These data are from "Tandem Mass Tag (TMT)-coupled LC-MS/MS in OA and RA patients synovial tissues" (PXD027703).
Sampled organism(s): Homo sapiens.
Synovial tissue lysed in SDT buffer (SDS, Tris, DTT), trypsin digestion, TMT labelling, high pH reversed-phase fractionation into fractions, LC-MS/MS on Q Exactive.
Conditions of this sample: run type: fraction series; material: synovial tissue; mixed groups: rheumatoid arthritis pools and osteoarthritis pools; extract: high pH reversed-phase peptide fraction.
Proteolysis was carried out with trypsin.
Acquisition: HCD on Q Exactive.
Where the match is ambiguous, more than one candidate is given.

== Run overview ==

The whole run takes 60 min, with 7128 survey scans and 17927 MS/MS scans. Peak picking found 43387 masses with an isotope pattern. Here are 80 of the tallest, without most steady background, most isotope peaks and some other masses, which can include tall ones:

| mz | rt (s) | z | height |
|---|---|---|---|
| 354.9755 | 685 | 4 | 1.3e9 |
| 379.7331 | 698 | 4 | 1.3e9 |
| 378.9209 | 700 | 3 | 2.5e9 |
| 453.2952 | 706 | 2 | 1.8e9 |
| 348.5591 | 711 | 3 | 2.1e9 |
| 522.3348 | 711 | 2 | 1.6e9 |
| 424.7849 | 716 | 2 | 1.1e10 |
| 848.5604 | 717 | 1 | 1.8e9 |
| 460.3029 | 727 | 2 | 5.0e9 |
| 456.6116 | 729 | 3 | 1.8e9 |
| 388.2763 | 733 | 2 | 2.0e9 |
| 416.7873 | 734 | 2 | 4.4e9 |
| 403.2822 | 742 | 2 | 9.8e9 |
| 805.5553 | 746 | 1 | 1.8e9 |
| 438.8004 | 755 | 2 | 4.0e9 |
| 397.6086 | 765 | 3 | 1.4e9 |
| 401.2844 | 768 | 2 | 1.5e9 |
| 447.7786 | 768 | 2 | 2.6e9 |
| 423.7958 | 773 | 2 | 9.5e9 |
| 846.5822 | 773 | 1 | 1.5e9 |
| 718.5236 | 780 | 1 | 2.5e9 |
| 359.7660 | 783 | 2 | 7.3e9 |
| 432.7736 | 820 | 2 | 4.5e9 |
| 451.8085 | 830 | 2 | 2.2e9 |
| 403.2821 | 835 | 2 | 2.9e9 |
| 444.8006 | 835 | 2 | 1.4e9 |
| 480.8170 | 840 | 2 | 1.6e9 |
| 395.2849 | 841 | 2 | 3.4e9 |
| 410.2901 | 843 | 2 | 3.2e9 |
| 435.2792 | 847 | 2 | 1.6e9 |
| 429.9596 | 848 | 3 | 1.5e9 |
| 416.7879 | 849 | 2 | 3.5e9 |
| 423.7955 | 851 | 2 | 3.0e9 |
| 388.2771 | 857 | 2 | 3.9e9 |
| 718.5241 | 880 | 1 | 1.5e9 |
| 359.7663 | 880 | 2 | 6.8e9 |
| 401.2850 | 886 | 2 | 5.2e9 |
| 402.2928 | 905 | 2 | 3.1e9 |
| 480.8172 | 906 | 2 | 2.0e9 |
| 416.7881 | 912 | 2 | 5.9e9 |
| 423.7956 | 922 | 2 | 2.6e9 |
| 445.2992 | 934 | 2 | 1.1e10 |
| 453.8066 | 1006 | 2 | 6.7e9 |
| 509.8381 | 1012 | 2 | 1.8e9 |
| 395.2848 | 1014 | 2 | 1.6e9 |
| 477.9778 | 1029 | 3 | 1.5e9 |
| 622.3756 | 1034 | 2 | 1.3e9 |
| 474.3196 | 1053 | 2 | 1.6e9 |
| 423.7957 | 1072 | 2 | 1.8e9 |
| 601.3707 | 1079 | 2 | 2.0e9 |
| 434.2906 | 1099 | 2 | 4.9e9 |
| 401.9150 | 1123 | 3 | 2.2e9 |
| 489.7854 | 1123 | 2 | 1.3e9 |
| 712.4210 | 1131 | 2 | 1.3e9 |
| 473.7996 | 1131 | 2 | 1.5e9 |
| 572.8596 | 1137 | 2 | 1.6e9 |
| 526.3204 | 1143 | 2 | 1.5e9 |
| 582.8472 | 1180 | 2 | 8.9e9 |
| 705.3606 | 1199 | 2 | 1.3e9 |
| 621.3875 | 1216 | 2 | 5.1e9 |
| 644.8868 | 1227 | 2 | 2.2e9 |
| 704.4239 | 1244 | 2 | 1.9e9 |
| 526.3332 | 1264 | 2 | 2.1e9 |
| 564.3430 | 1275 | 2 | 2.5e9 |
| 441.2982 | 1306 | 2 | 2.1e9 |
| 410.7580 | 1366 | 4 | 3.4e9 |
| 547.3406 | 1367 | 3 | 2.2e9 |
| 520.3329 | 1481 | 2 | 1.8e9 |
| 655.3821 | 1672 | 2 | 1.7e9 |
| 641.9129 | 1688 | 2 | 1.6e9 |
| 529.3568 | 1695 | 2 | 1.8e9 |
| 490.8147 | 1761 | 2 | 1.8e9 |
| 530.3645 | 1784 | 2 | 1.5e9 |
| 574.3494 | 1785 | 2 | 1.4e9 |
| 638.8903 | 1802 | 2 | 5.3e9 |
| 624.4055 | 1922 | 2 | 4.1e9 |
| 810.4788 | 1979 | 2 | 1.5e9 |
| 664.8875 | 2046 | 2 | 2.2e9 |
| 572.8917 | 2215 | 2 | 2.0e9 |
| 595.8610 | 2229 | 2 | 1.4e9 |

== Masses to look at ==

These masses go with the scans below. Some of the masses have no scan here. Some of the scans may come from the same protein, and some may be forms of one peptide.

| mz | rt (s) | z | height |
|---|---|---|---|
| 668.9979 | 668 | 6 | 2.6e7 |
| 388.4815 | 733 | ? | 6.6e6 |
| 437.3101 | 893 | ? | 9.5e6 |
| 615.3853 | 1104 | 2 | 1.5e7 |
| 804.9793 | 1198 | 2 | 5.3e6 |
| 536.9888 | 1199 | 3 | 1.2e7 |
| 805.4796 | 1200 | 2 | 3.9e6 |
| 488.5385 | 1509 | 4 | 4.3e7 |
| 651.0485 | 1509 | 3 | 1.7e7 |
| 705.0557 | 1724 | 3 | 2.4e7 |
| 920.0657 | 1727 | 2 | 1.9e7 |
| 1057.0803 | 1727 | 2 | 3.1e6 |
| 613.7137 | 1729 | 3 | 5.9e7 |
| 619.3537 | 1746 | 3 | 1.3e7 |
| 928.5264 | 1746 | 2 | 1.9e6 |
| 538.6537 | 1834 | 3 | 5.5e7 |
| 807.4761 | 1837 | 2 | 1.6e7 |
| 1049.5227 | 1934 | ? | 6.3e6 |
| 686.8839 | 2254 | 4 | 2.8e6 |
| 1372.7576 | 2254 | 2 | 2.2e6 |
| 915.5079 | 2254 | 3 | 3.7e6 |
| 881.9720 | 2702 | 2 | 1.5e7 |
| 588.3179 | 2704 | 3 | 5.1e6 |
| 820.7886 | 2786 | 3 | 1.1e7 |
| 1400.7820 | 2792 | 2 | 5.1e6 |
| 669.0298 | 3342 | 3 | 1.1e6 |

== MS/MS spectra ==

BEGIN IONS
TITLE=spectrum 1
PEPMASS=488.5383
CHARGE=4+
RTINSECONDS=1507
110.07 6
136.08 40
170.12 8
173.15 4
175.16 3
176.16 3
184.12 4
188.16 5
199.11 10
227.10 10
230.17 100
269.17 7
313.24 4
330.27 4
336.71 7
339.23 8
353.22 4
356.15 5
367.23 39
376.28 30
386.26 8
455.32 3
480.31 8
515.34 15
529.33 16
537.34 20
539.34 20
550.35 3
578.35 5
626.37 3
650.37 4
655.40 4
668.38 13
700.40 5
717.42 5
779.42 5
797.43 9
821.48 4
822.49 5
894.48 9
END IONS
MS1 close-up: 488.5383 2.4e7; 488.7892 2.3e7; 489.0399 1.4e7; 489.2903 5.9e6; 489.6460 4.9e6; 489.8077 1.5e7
Top candidate: [TMT6plex]-HLGYK[TMT6plex]PEEYK[TMT6plex]
Match probability: 99%
Marked peaks: whole tag (230.17); Y immonium (136.08); b1 (367.23); y1 (376.28); b3 (537.34); y2 (539.34); b5 2+ (529.33); y3 (668.38); internal PE-CO (199.11); internal PE (227.10); y4 (797.43); y5 (894.48); b2 (480.31); a1 (339.23); b3 2+ (269.17); H immonium (110.07); internal GYK[TMT6plex] (578.35); y4-H2O (779.42); internal PEE (356.15); b4 (700.40); y3-H2O (650.37); b5 3+ (353.22); b1 2+ (184.12); y6 2+ (626.37); internal K[TMT6plex]P (455.32)

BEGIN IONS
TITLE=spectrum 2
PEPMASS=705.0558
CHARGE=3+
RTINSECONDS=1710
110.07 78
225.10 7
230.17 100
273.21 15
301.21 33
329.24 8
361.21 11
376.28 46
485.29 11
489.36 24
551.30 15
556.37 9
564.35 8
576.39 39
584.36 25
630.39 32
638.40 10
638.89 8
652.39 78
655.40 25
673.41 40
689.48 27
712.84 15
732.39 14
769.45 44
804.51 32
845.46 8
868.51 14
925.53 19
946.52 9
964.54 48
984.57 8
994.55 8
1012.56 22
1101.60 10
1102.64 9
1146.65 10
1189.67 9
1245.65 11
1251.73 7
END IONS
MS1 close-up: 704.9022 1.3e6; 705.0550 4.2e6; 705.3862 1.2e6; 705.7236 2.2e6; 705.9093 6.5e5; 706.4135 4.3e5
Top candidate: [TMT6plex]-APSVANVGSHC[Carbamidomethyl]DLSLK[TMT6plex]
Match probability: 99%
Marked peaks: whole tag (230.17); H immonium (110.07); y6 (964.54); y1 (376.28); b6 (769.45); y3 (576.39); b1 (301.21); y5 (804.51); y4 (689.48); b5 (655.40); b4 (584.36); y2 (489.36); b9 (1012.56); b8 (925.53); a1 (273.21); y7 2+ (551.30); b12 2+ (712.84); b7 (868.51); y9 (1245.65); b3 (485.29); y7 (1101.60); y6-H2O (946.52); a4 (556.37); b9-H2O (994.55); a9 (984.57); internal SH (225.10)

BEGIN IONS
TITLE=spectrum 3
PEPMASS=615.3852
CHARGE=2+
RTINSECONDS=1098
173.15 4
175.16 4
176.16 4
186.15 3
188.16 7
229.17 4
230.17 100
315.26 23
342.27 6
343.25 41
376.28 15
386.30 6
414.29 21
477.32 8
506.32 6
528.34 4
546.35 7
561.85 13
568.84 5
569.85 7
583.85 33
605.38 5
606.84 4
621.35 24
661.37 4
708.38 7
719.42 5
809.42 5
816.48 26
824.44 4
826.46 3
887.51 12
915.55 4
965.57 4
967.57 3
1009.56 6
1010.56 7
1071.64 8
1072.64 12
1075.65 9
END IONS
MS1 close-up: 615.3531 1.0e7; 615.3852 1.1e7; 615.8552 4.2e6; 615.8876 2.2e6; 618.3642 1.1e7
Top candidate: [TMT6plex]-LAPNQTK[TMT6plex]
Match probability: 99%
Marked peaks: whole tag (230.17); b1 (343.25); y5 (816.48); a1 (315.26); b2 (414.29); y1 (376.28); y6 (887.51); y2 (477.32); a2 (386.30); y4 (719.42); y3 (605.38)

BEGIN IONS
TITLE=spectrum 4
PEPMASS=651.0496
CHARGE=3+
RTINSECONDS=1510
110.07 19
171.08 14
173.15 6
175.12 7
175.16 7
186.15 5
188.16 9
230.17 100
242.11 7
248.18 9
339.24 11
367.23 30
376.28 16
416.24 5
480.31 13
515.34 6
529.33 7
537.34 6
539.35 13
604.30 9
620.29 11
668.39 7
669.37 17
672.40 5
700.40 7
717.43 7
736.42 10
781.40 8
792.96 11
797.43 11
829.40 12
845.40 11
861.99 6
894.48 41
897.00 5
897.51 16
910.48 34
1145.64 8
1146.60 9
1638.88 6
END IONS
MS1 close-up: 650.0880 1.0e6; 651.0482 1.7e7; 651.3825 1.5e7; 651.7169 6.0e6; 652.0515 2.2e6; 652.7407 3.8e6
Same neutral mass as scan 1, in a different charge state and at about the same time. The peaks in common include scan 1's b3, b4, b5 2+, y1, y2, y3, y4 and y5.
Top candidate: [TMT6plex]-HLGYK[TMT6plex]PEEYK[TMT6plex]
Match probability: 99%
Marked peaks: whole tag (230.17); y5 (894.48); b1 (367.23); H immonium (110.07); y1 (376.28); b2 (480.31); y2 (539.35); a1 (339.24); y4 (797.43); y9 2+ (792.96); y8 2+ (736.42); b4 (700.40); y3 (668.39); b5 2+ (529.33); b3 (537.34); a4 (672.40)

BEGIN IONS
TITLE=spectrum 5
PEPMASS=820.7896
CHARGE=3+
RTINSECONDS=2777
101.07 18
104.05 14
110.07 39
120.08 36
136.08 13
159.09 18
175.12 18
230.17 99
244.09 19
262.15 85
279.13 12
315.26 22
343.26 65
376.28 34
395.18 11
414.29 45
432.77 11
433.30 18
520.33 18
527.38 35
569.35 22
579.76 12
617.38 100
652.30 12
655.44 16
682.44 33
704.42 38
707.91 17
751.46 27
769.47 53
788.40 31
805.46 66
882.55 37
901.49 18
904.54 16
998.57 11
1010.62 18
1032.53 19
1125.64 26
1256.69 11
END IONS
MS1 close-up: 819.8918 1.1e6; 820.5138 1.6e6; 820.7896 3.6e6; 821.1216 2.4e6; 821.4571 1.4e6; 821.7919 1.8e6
Top candidate: [TMT6plex]-IPEISIQDMTAQVTSPSGK[TMT6plex]
Match probability: 99%
Marked peaks: y4 (617.38); whole tag (230.17); y6 (805.46); b1 (343.26); b5 (769.47); y5 (704.42); b6 (882.55); y1 (376.28); b4 (682.44); b5-H2O (751.46); b8 (1125.64); a1 (315.26); b3 (569.35); internal QD (244.09); Q immonium (101.07); b7 (1010.62); y3 (520.33); y2 (433.30); y7 (904.54); M immonium (104.05); b9 (1256.69)

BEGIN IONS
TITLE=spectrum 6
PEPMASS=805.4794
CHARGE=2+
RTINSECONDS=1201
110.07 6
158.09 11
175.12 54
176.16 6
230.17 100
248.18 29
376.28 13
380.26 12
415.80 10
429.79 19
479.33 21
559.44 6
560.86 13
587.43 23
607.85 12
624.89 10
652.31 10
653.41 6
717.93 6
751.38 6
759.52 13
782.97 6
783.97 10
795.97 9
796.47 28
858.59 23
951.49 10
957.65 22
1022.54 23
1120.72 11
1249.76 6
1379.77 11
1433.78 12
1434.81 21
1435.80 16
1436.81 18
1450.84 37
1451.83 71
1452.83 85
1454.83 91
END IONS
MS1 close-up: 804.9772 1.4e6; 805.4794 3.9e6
Top candidate: [TMT6plex]-K[TMT6plex]ATVVYQGER picked at isotope +1
Match probability: 99%
Marked peaks: whole tag (230.17); y1 (175.12); precursor-NH3 2+ (796.47); b1 (587.43); b4 (858.59); y9 (1022.54); b5 (957.65); b5 2+ (479.33); b3 (759.52); b6 2+ (560.86); b6 (1120.72); y1-NH3 (158.09); y8 (951.49); y5 (652.31); b7 2+ (624.89); precursor-H2O 2+ (795.97); b8 2+ (653.41); a1 (559.44); b9 2+ (717.93); y6 (751.38)

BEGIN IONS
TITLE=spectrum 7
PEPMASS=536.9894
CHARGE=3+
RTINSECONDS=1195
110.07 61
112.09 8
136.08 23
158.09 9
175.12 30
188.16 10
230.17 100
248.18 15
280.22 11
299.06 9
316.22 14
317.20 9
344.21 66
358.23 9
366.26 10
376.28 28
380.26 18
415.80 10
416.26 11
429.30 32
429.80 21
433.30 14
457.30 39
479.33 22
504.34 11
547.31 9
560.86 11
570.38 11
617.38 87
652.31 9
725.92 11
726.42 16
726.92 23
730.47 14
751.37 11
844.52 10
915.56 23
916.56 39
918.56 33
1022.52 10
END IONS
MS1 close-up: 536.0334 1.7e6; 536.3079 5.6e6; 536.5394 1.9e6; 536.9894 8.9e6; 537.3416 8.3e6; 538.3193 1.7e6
Top candidate: [TMT6plex]-K[TMT6plex]ATVVYQGER
Match probability: 99%
Marked peaks: whole tag (230.17); y1 (175.12); Y immonium (136.08); b5 2+ (479.33); b4 2+ (429.80); b3 2+ (380.26); y6 (751.37); b6 2+ (560.86); y9 (1022.52); y1-NH3 (158.09); y5 (652.31); R-NH3 immonium (112.09)

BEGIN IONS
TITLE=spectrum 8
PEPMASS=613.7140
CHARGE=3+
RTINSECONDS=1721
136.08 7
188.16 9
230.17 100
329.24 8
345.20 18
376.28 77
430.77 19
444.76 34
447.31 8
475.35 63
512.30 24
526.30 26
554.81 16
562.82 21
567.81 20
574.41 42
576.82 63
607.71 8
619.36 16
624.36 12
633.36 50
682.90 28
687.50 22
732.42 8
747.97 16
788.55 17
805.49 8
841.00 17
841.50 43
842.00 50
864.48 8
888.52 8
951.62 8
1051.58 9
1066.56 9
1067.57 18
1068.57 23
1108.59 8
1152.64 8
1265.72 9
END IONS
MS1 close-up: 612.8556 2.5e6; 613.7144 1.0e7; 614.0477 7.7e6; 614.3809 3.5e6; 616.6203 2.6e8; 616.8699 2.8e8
Top candidate: [TMT6plex]-DK[TMT6plex]GEYTLVVK[TMT6plex]
Match probability: 99%
Marked peaks: whole tag (230.17); y1 (376.28); y2 (475.35); b6 2+ (576.82); b7 2+ (633.36); y3 (574.41); b4 2+ (444.76); b8 2+ (682.90); b5 2+ (526.30); y4 (687.50); b6-H2O 2+ (567.81); b1 (345.20); y5 (788.55); y9 2+ (747.97); b7-H2O 2+ (624.36); b7 (1265.72); b5 (1051.58); b4 (888.52); precursor-H2O 3+ (607.71); b6 (1152.64); Y immonium (136.08)

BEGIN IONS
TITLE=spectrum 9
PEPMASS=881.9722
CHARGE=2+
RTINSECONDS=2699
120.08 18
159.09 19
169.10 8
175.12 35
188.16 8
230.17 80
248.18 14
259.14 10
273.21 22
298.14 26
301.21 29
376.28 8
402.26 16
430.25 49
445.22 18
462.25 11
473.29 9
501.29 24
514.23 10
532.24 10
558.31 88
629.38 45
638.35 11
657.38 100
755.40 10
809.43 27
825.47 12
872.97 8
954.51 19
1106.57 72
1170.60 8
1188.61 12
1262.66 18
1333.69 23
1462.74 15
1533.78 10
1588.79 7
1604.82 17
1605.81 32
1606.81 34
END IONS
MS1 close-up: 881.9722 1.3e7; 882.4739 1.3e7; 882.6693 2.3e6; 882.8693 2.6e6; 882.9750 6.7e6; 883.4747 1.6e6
Top candidate: [TMT6plex]-AEAGVPAEFSIWTR
Match probability: 99%
Marked peaks: b5 (657.38); b4 (558.31); whole tag (230.17); y9 (1106.57); b2 (430.25); a5 (629.38); y1 (175.12); b1 (301.21); y6 (809.43); internal PAE (298.14); b3 (501.29); y12 (1333.69); a1 (273.21); b8 (954.51); W immonium (159.09); F immonium (120.08); y11 (1262.66); a2 (402.26); y13 (1462.74); b10 (1188.61); b7 (825.47); y3 (462.25); y2-NH3 (259.14); internal PAEFS (532.24); a3 (473.29); internal PA (169.10); b10-H2O (1170.60); precursor-H2O 2+ (872.97)

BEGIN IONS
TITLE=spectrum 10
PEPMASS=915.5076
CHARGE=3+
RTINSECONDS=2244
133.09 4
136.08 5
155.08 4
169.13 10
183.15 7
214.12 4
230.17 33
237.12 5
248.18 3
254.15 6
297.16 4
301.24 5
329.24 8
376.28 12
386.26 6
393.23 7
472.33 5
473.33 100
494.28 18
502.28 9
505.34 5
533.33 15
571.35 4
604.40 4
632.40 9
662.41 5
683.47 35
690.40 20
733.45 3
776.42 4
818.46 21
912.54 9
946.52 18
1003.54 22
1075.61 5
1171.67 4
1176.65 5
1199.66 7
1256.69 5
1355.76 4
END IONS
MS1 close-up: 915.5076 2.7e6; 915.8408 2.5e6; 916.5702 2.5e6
Top candidate: [TMT6plex]-YTPVQQGPVGVNVTYGGDPIPK[TMT6plex]
Match probability: 99%
Marked peaks: y2 (473.33); y4 (683.47); whole tag (230.17); b7 (1003.54); b5 (818.46); b4 (690.40); b2 (494.28); b6 (946.52); y1 (376.28); y7 (912.54); b1 (393.23); b9 (1199.66); internal GPV (254.15); y9 (1176.65); a4 (662.41); b10 (1256.69); Y immonium (136.08); y8 (1075.61); a9 (1171.67); internal VN (214.12); internal GP (155.08); b11 (1355.76)

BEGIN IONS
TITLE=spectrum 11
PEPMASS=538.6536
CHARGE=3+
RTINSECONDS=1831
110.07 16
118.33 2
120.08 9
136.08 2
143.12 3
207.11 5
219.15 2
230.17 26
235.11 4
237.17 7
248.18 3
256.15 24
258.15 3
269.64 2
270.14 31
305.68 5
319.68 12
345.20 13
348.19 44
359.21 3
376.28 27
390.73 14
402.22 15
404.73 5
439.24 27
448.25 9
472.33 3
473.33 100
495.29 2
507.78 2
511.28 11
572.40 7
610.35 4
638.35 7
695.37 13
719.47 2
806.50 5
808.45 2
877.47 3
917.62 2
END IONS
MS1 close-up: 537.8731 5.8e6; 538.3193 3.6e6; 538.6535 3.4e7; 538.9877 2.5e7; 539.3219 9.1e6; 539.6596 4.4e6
Top candidate: [TMT6plex]-N[Deamidated]GHVGISFVPK[TMT6plex]
Match probability: 99%
Marked peaks: y2 (473.33); b5 2+ (348.19); b3 2+ (270.14); b7-H2O 2+ (439.24); y1 (376.28); whole tag (230.17); H immonium (110.07); b2 (402.22); b5 (695.37); b1 (345.20); b4 2+ (319.68); a3 (511.28); b7 2+ (448.25); F immonium (120.08); b4 (638.35); y3 (572.40); y2 2+ (237.17); internal SF-CO (207.11); b6 2+ (404.73); y5 (806.50); a4 (610.35); internal SF (235.11); b7-H2O (877.47); internal GIS (258.15); b6 (808.45)

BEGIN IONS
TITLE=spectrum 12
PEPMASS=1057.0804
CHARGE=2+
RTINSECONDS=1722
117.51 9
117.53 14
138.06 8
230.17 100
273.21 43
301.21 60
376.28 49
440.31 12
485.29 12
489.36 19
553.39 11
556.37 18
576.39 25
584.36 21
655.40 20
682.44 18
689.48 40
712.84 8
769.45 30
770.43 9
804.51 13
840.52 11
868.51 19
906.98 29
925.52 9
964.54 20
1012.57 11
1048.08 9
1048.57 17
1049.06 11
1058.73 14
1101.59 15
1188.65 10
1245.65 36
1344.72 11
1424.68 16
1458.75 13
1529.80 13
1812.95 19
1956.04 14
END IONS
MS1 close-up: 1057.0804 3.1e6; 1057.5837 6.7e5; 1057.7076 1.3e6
The same neutral mass as scan 2, in a different charge state and at about the same time. Recurring here: scan 2's b12 2+, y1, y2, y3, y4, y6, y7 and y9.
Top candidate: [TMT6plex]-APSVANVGSHC[Carbamidomethyl]DLSLK[TMT6plex]
Match probability: 99%
Marked peaks: whole tag (230.17); b1 (301.21); y1 (376.28); a1 (273.21); y4 (689.48); y9 (1245.65); b6 (769.45); y15 2+ (906.98); y3 (576.39); b4 (584.36); b5 (655.40); y6 (964.54); y15 (1812.95); y2 (489.36); b7 (868.51); a4 (556.37); precursor-NH3 2+ (1048.57); b12 (1424.68); y7 (1101.59); y11 (1458.75); y12 (1529.80); b3 (485.29); y10 (1344.72); b9 (1012.57); a7 (840.52); precursor-H2O 2+ (1048.08); b8 (925.52); b12 2+ (712.84)

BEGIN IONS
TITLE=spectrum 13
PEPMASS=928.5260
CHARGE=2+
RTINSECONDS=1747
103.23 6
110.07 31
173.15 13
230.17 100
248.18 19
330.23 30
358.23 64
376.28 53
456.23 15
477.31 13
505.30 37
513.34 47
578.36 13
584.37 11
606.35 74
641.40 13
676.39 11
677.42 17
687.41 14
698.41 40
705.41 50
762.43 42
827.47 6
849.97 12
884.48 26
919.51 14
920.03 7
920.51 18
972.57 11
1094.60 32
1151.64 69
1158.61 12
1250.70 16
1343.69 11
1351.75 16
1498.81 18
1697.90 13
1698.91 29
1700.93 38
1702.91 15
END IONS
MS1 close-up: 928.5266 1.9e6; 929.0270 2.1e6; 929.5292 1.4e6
Top candidate: [TMT6plex]-QFTVGPLGEGGAHK[TMT6plex]
Match probability: 99%
Marked peaks: whole tag (230.17); b3 (606.35); y10 (1151.64); b1 (358.23); y1 (376.28); b4 (705.41); y2 (513.34); b5 (762.43); y5 (698.41); b2 (505.30); y9 (1094.60); H immonium (110.07); a1 (330.23); y7 (884.48); y13 (1498.81); a4 (677.42); y11 (1250.70); y12 (1351.75); precursor-H2O 2+ (919.51); b4-H2O (687.41); y4 (641.40); a3 (578.36); a2 (477.31); y3 (584.37); b7 (972.57); b12 (1343.69); y12 2+ (676.39); precursor-NH3 2+ (920.03); y6 (827.47)

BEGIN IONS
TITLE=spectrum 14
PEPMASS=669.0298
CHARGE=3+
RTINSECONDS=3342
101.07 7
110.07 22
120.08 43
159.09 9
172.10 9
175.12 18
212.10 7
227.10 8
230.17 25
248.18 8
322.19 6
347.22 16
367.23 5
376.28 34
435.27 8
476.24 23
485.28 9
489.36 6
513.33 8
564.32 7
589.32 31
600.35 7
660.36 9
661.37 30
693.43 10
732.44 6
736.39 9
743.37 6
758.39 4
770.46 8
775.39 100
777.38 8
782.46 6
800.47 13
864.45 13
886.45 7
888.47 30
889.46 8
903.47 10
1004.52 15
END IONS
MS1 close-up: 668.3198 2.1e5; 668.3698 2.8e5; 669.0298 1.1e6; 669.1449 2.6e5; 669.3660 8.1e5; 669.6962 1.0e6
Top candidate: [TMT6plex]-MDLADLLTQNPELFR
Match probability: 99%
Marked peaks: b5 (775.39); F immonium (120.08); b3 (589.32); b6 (888.47); y5 (661.37); whole tag (230.17); b2 (476.24); y1 (175.12); y8 (1004.52); y7 (903.47); b4 (660.36); y3 (435.27); internal PE (227.10); y4 (564.32); y7-NH3 (886.45); internal NP (212.10); Q immonium (101.07); y2 (322.19); y6-NH3 (758.39)

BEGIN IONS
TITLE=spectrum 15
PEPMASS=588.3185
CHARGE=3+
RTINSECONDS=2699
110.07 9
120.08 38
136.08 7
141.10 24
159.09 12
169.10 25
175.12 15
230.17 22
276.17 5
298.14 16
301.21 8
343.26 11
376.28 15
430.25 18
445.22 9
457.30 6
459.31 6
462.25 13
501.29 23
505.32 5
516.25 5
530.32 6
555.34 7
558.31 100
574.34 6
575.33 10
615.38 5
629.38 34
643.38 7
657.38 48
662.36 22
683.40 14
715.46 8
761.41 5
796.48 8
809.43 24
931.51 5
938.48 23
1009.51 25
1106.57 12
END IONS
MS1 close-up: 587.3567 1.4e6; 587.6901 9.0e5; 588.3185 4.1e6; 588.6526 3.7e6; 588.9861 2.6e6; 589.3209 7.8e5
Same neutral mass as scan 9, at another charge and at about the same time. Shared peaks include that scan's b2, b3, b4, b5, y1, y3, y6 and y9.
Top candidate: [TMT6plex]-AEAGVPAEFSIWTR
Match probability: 99%
Marked peaks: b4 (558.31); b5 (657.38); F immonium (120.08); a5 (629.38); y8 (1009.51); internal PA (169.10); internal PA-CO (141.10); y6 (809.43); y7 (938.48); b3 (501.29); y5 (662.36); whole tag (230.17); b2 (430.25); internal PAE (298.14); y1 (175.12); y3 (462.25); y9 (1106.57); W immonium (159.09); y4 (575.33); y3-NH3 (445.22); b1 (301.21); a4 (530.32); y2 (276.17)

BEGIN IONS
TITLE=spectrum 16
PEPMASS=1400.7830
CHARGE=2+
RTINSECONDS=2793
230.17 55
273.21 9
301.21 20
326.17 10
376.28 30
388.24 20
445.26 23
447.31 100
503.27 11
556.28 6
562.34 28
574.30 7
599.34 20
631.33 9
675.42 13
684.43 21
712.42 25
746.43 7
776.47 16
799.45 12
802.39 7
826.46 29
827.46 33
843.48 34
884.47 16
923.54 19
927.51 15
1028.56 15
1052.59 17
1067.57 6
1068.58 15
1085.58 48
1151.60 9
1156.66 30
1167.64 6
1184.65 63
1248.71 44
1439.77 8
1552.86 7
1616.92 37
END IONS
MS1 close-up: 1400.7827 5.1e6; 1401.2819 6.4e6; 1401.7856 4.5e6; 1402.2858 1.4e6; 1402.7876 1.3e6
Top candidate: [TMT6plex]-ASGPGLNTTGVPASLPVEFTIDAK[TMT6plex]
Match probability: 99%
Marked peaks: y2 (447.31); b11 (1184.65); whole tag (230.17); b10 (1085.58); y9 (1248.71); y13 (1616.92); y1 (376.28); a11 (1156.66); b7 (826.46); y3 (562.34); b6 (712.42); b3 (445.26); a6 (684.43); b2 (388.24); b1 (301.21); b5 (599.34); y6 (923.54); y7 (1052.59); y5 (776.47); b9 (1028.56); b8 (927.51); y4 (675.42); internal PVE (326.17); a1 (273.21); b14 (1439.77); b15 (1552.86); b10-H2O (1067.57)

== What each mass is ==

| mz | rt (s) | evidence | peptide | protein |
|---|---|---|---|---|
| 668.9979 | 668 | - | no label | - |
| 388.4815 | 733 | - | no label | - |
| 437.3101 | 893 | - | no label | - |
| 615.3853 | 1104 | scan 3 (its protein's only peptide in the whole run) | [TMT6plex]-LAPNQTK[TMT6plex] | EPB41 (rests on one peptide) |
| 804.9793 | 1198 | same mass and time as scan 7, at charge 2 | [TMT6plex]-K[TMT6plex]ATVVYQGER | APOH |
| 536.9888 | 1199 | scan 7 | [TMT6plex]-K[TMT6plex]ATVVYQGER | APOH |
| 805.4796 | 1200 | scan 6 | [TMT6plex]-K[TMT6plex]ATVVYQGER picked at isotope +1 | APOH |
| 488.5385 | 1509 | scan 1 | [TMT6plex]-HLGYK[TMT6plex]PEEYK[TMT6plex] | MYO1C |
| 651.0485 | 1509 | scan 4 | [TMT6plex]-HLGYK[TMT6plex]PEEYK[TMT6plex] | MYO1C |
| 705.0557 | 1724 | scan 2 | [TMT6plex]-APSVANVGSHC[Carbamidomethyl]DLSLK[TMT6plex] | FLNA |
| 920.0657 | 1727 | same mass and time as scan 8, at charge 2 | [TMT6plex]-DK[TMT6plex]GEYTLVVK[TMT6plex] | FLNA |
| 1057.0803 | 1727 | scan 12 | [TMT6plex]-APSVANVGSHC[Carbamidomethyl]DLSLK[TMT6plex] | FLNA |
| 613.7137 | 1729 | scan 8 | [TMT6plex]-DK[TMT6plex]GEYTLVVK[TMT6plex] | FLNA |
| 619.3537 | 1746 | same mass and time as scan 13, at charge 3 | [TMT6plex]-QFTVGPLGEGGAHK[TMT6plex] | FLNA (or a close relative) |
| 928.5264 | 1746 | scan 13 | [TMT6plex]-QFTVGPLGEGGAHK[TMT6plex] | FLNA (or a close relative) |
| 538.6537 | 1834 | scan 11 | [TMT6plex]-N[Deamidated]GHVGISFVPK[TMT6plex] | FLNA |
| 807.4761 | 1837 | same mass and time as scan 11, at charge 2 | [TMT6plex]-N[Deamidated]GHVGISFVPK[TMT6plex] | FLNA |
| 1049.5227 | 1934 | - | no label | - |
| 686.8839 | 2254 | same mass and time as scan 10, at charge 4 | [TMT6plex]-YTPVQQGPVGVNVTYGGDPIPK[TMT6plex] | FLNA |
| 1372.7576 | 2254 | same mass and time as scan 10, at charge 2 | [TMT6plex]-YTPVQQGPVGVNVTYGGDPIPK[TMT6plex] | FLNA |
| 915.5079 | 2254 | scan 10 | [TMT6plex]-YTPVQQGPVGVNVTYGGDPIPK[TMT6plex] | FLNA |
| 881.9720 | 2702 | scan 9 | [TMT6plex]-AEAGVPAEFSIWTR | FLNA |
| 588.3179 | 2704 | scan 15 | [TMT6plex]-AEAGVPAEFSIWTR | FLNA |
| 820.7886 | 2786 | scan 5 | [TMT6plex]-IPEISIQDMTAQVTSPSGK[TMT6plex] | FLNA |
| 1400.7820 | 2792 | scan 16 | [TMT6plex]-ASGPGLNTTGVPASLPVEFTIDAK[TMT6plex] | FLNA |
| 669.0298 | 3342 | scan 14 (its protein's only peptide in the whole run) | [TMT6plex]-MDLADLLTQNPELFR | UBE2L6 (rests on one peptide) |

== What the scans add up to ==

- Scans 2, 5, 8, 9, 10, 11, 12, 13, 15 and 16: 8 peptides of Filamin-A (FLNA, P21333). These scans cover residues 937-958, 1550-1573, 2004-2014, 2150-2184, 2227-2240, 2251-2264 and 2622-2631 of its 2647 residues. 1 of the peptides could also come from a close relative.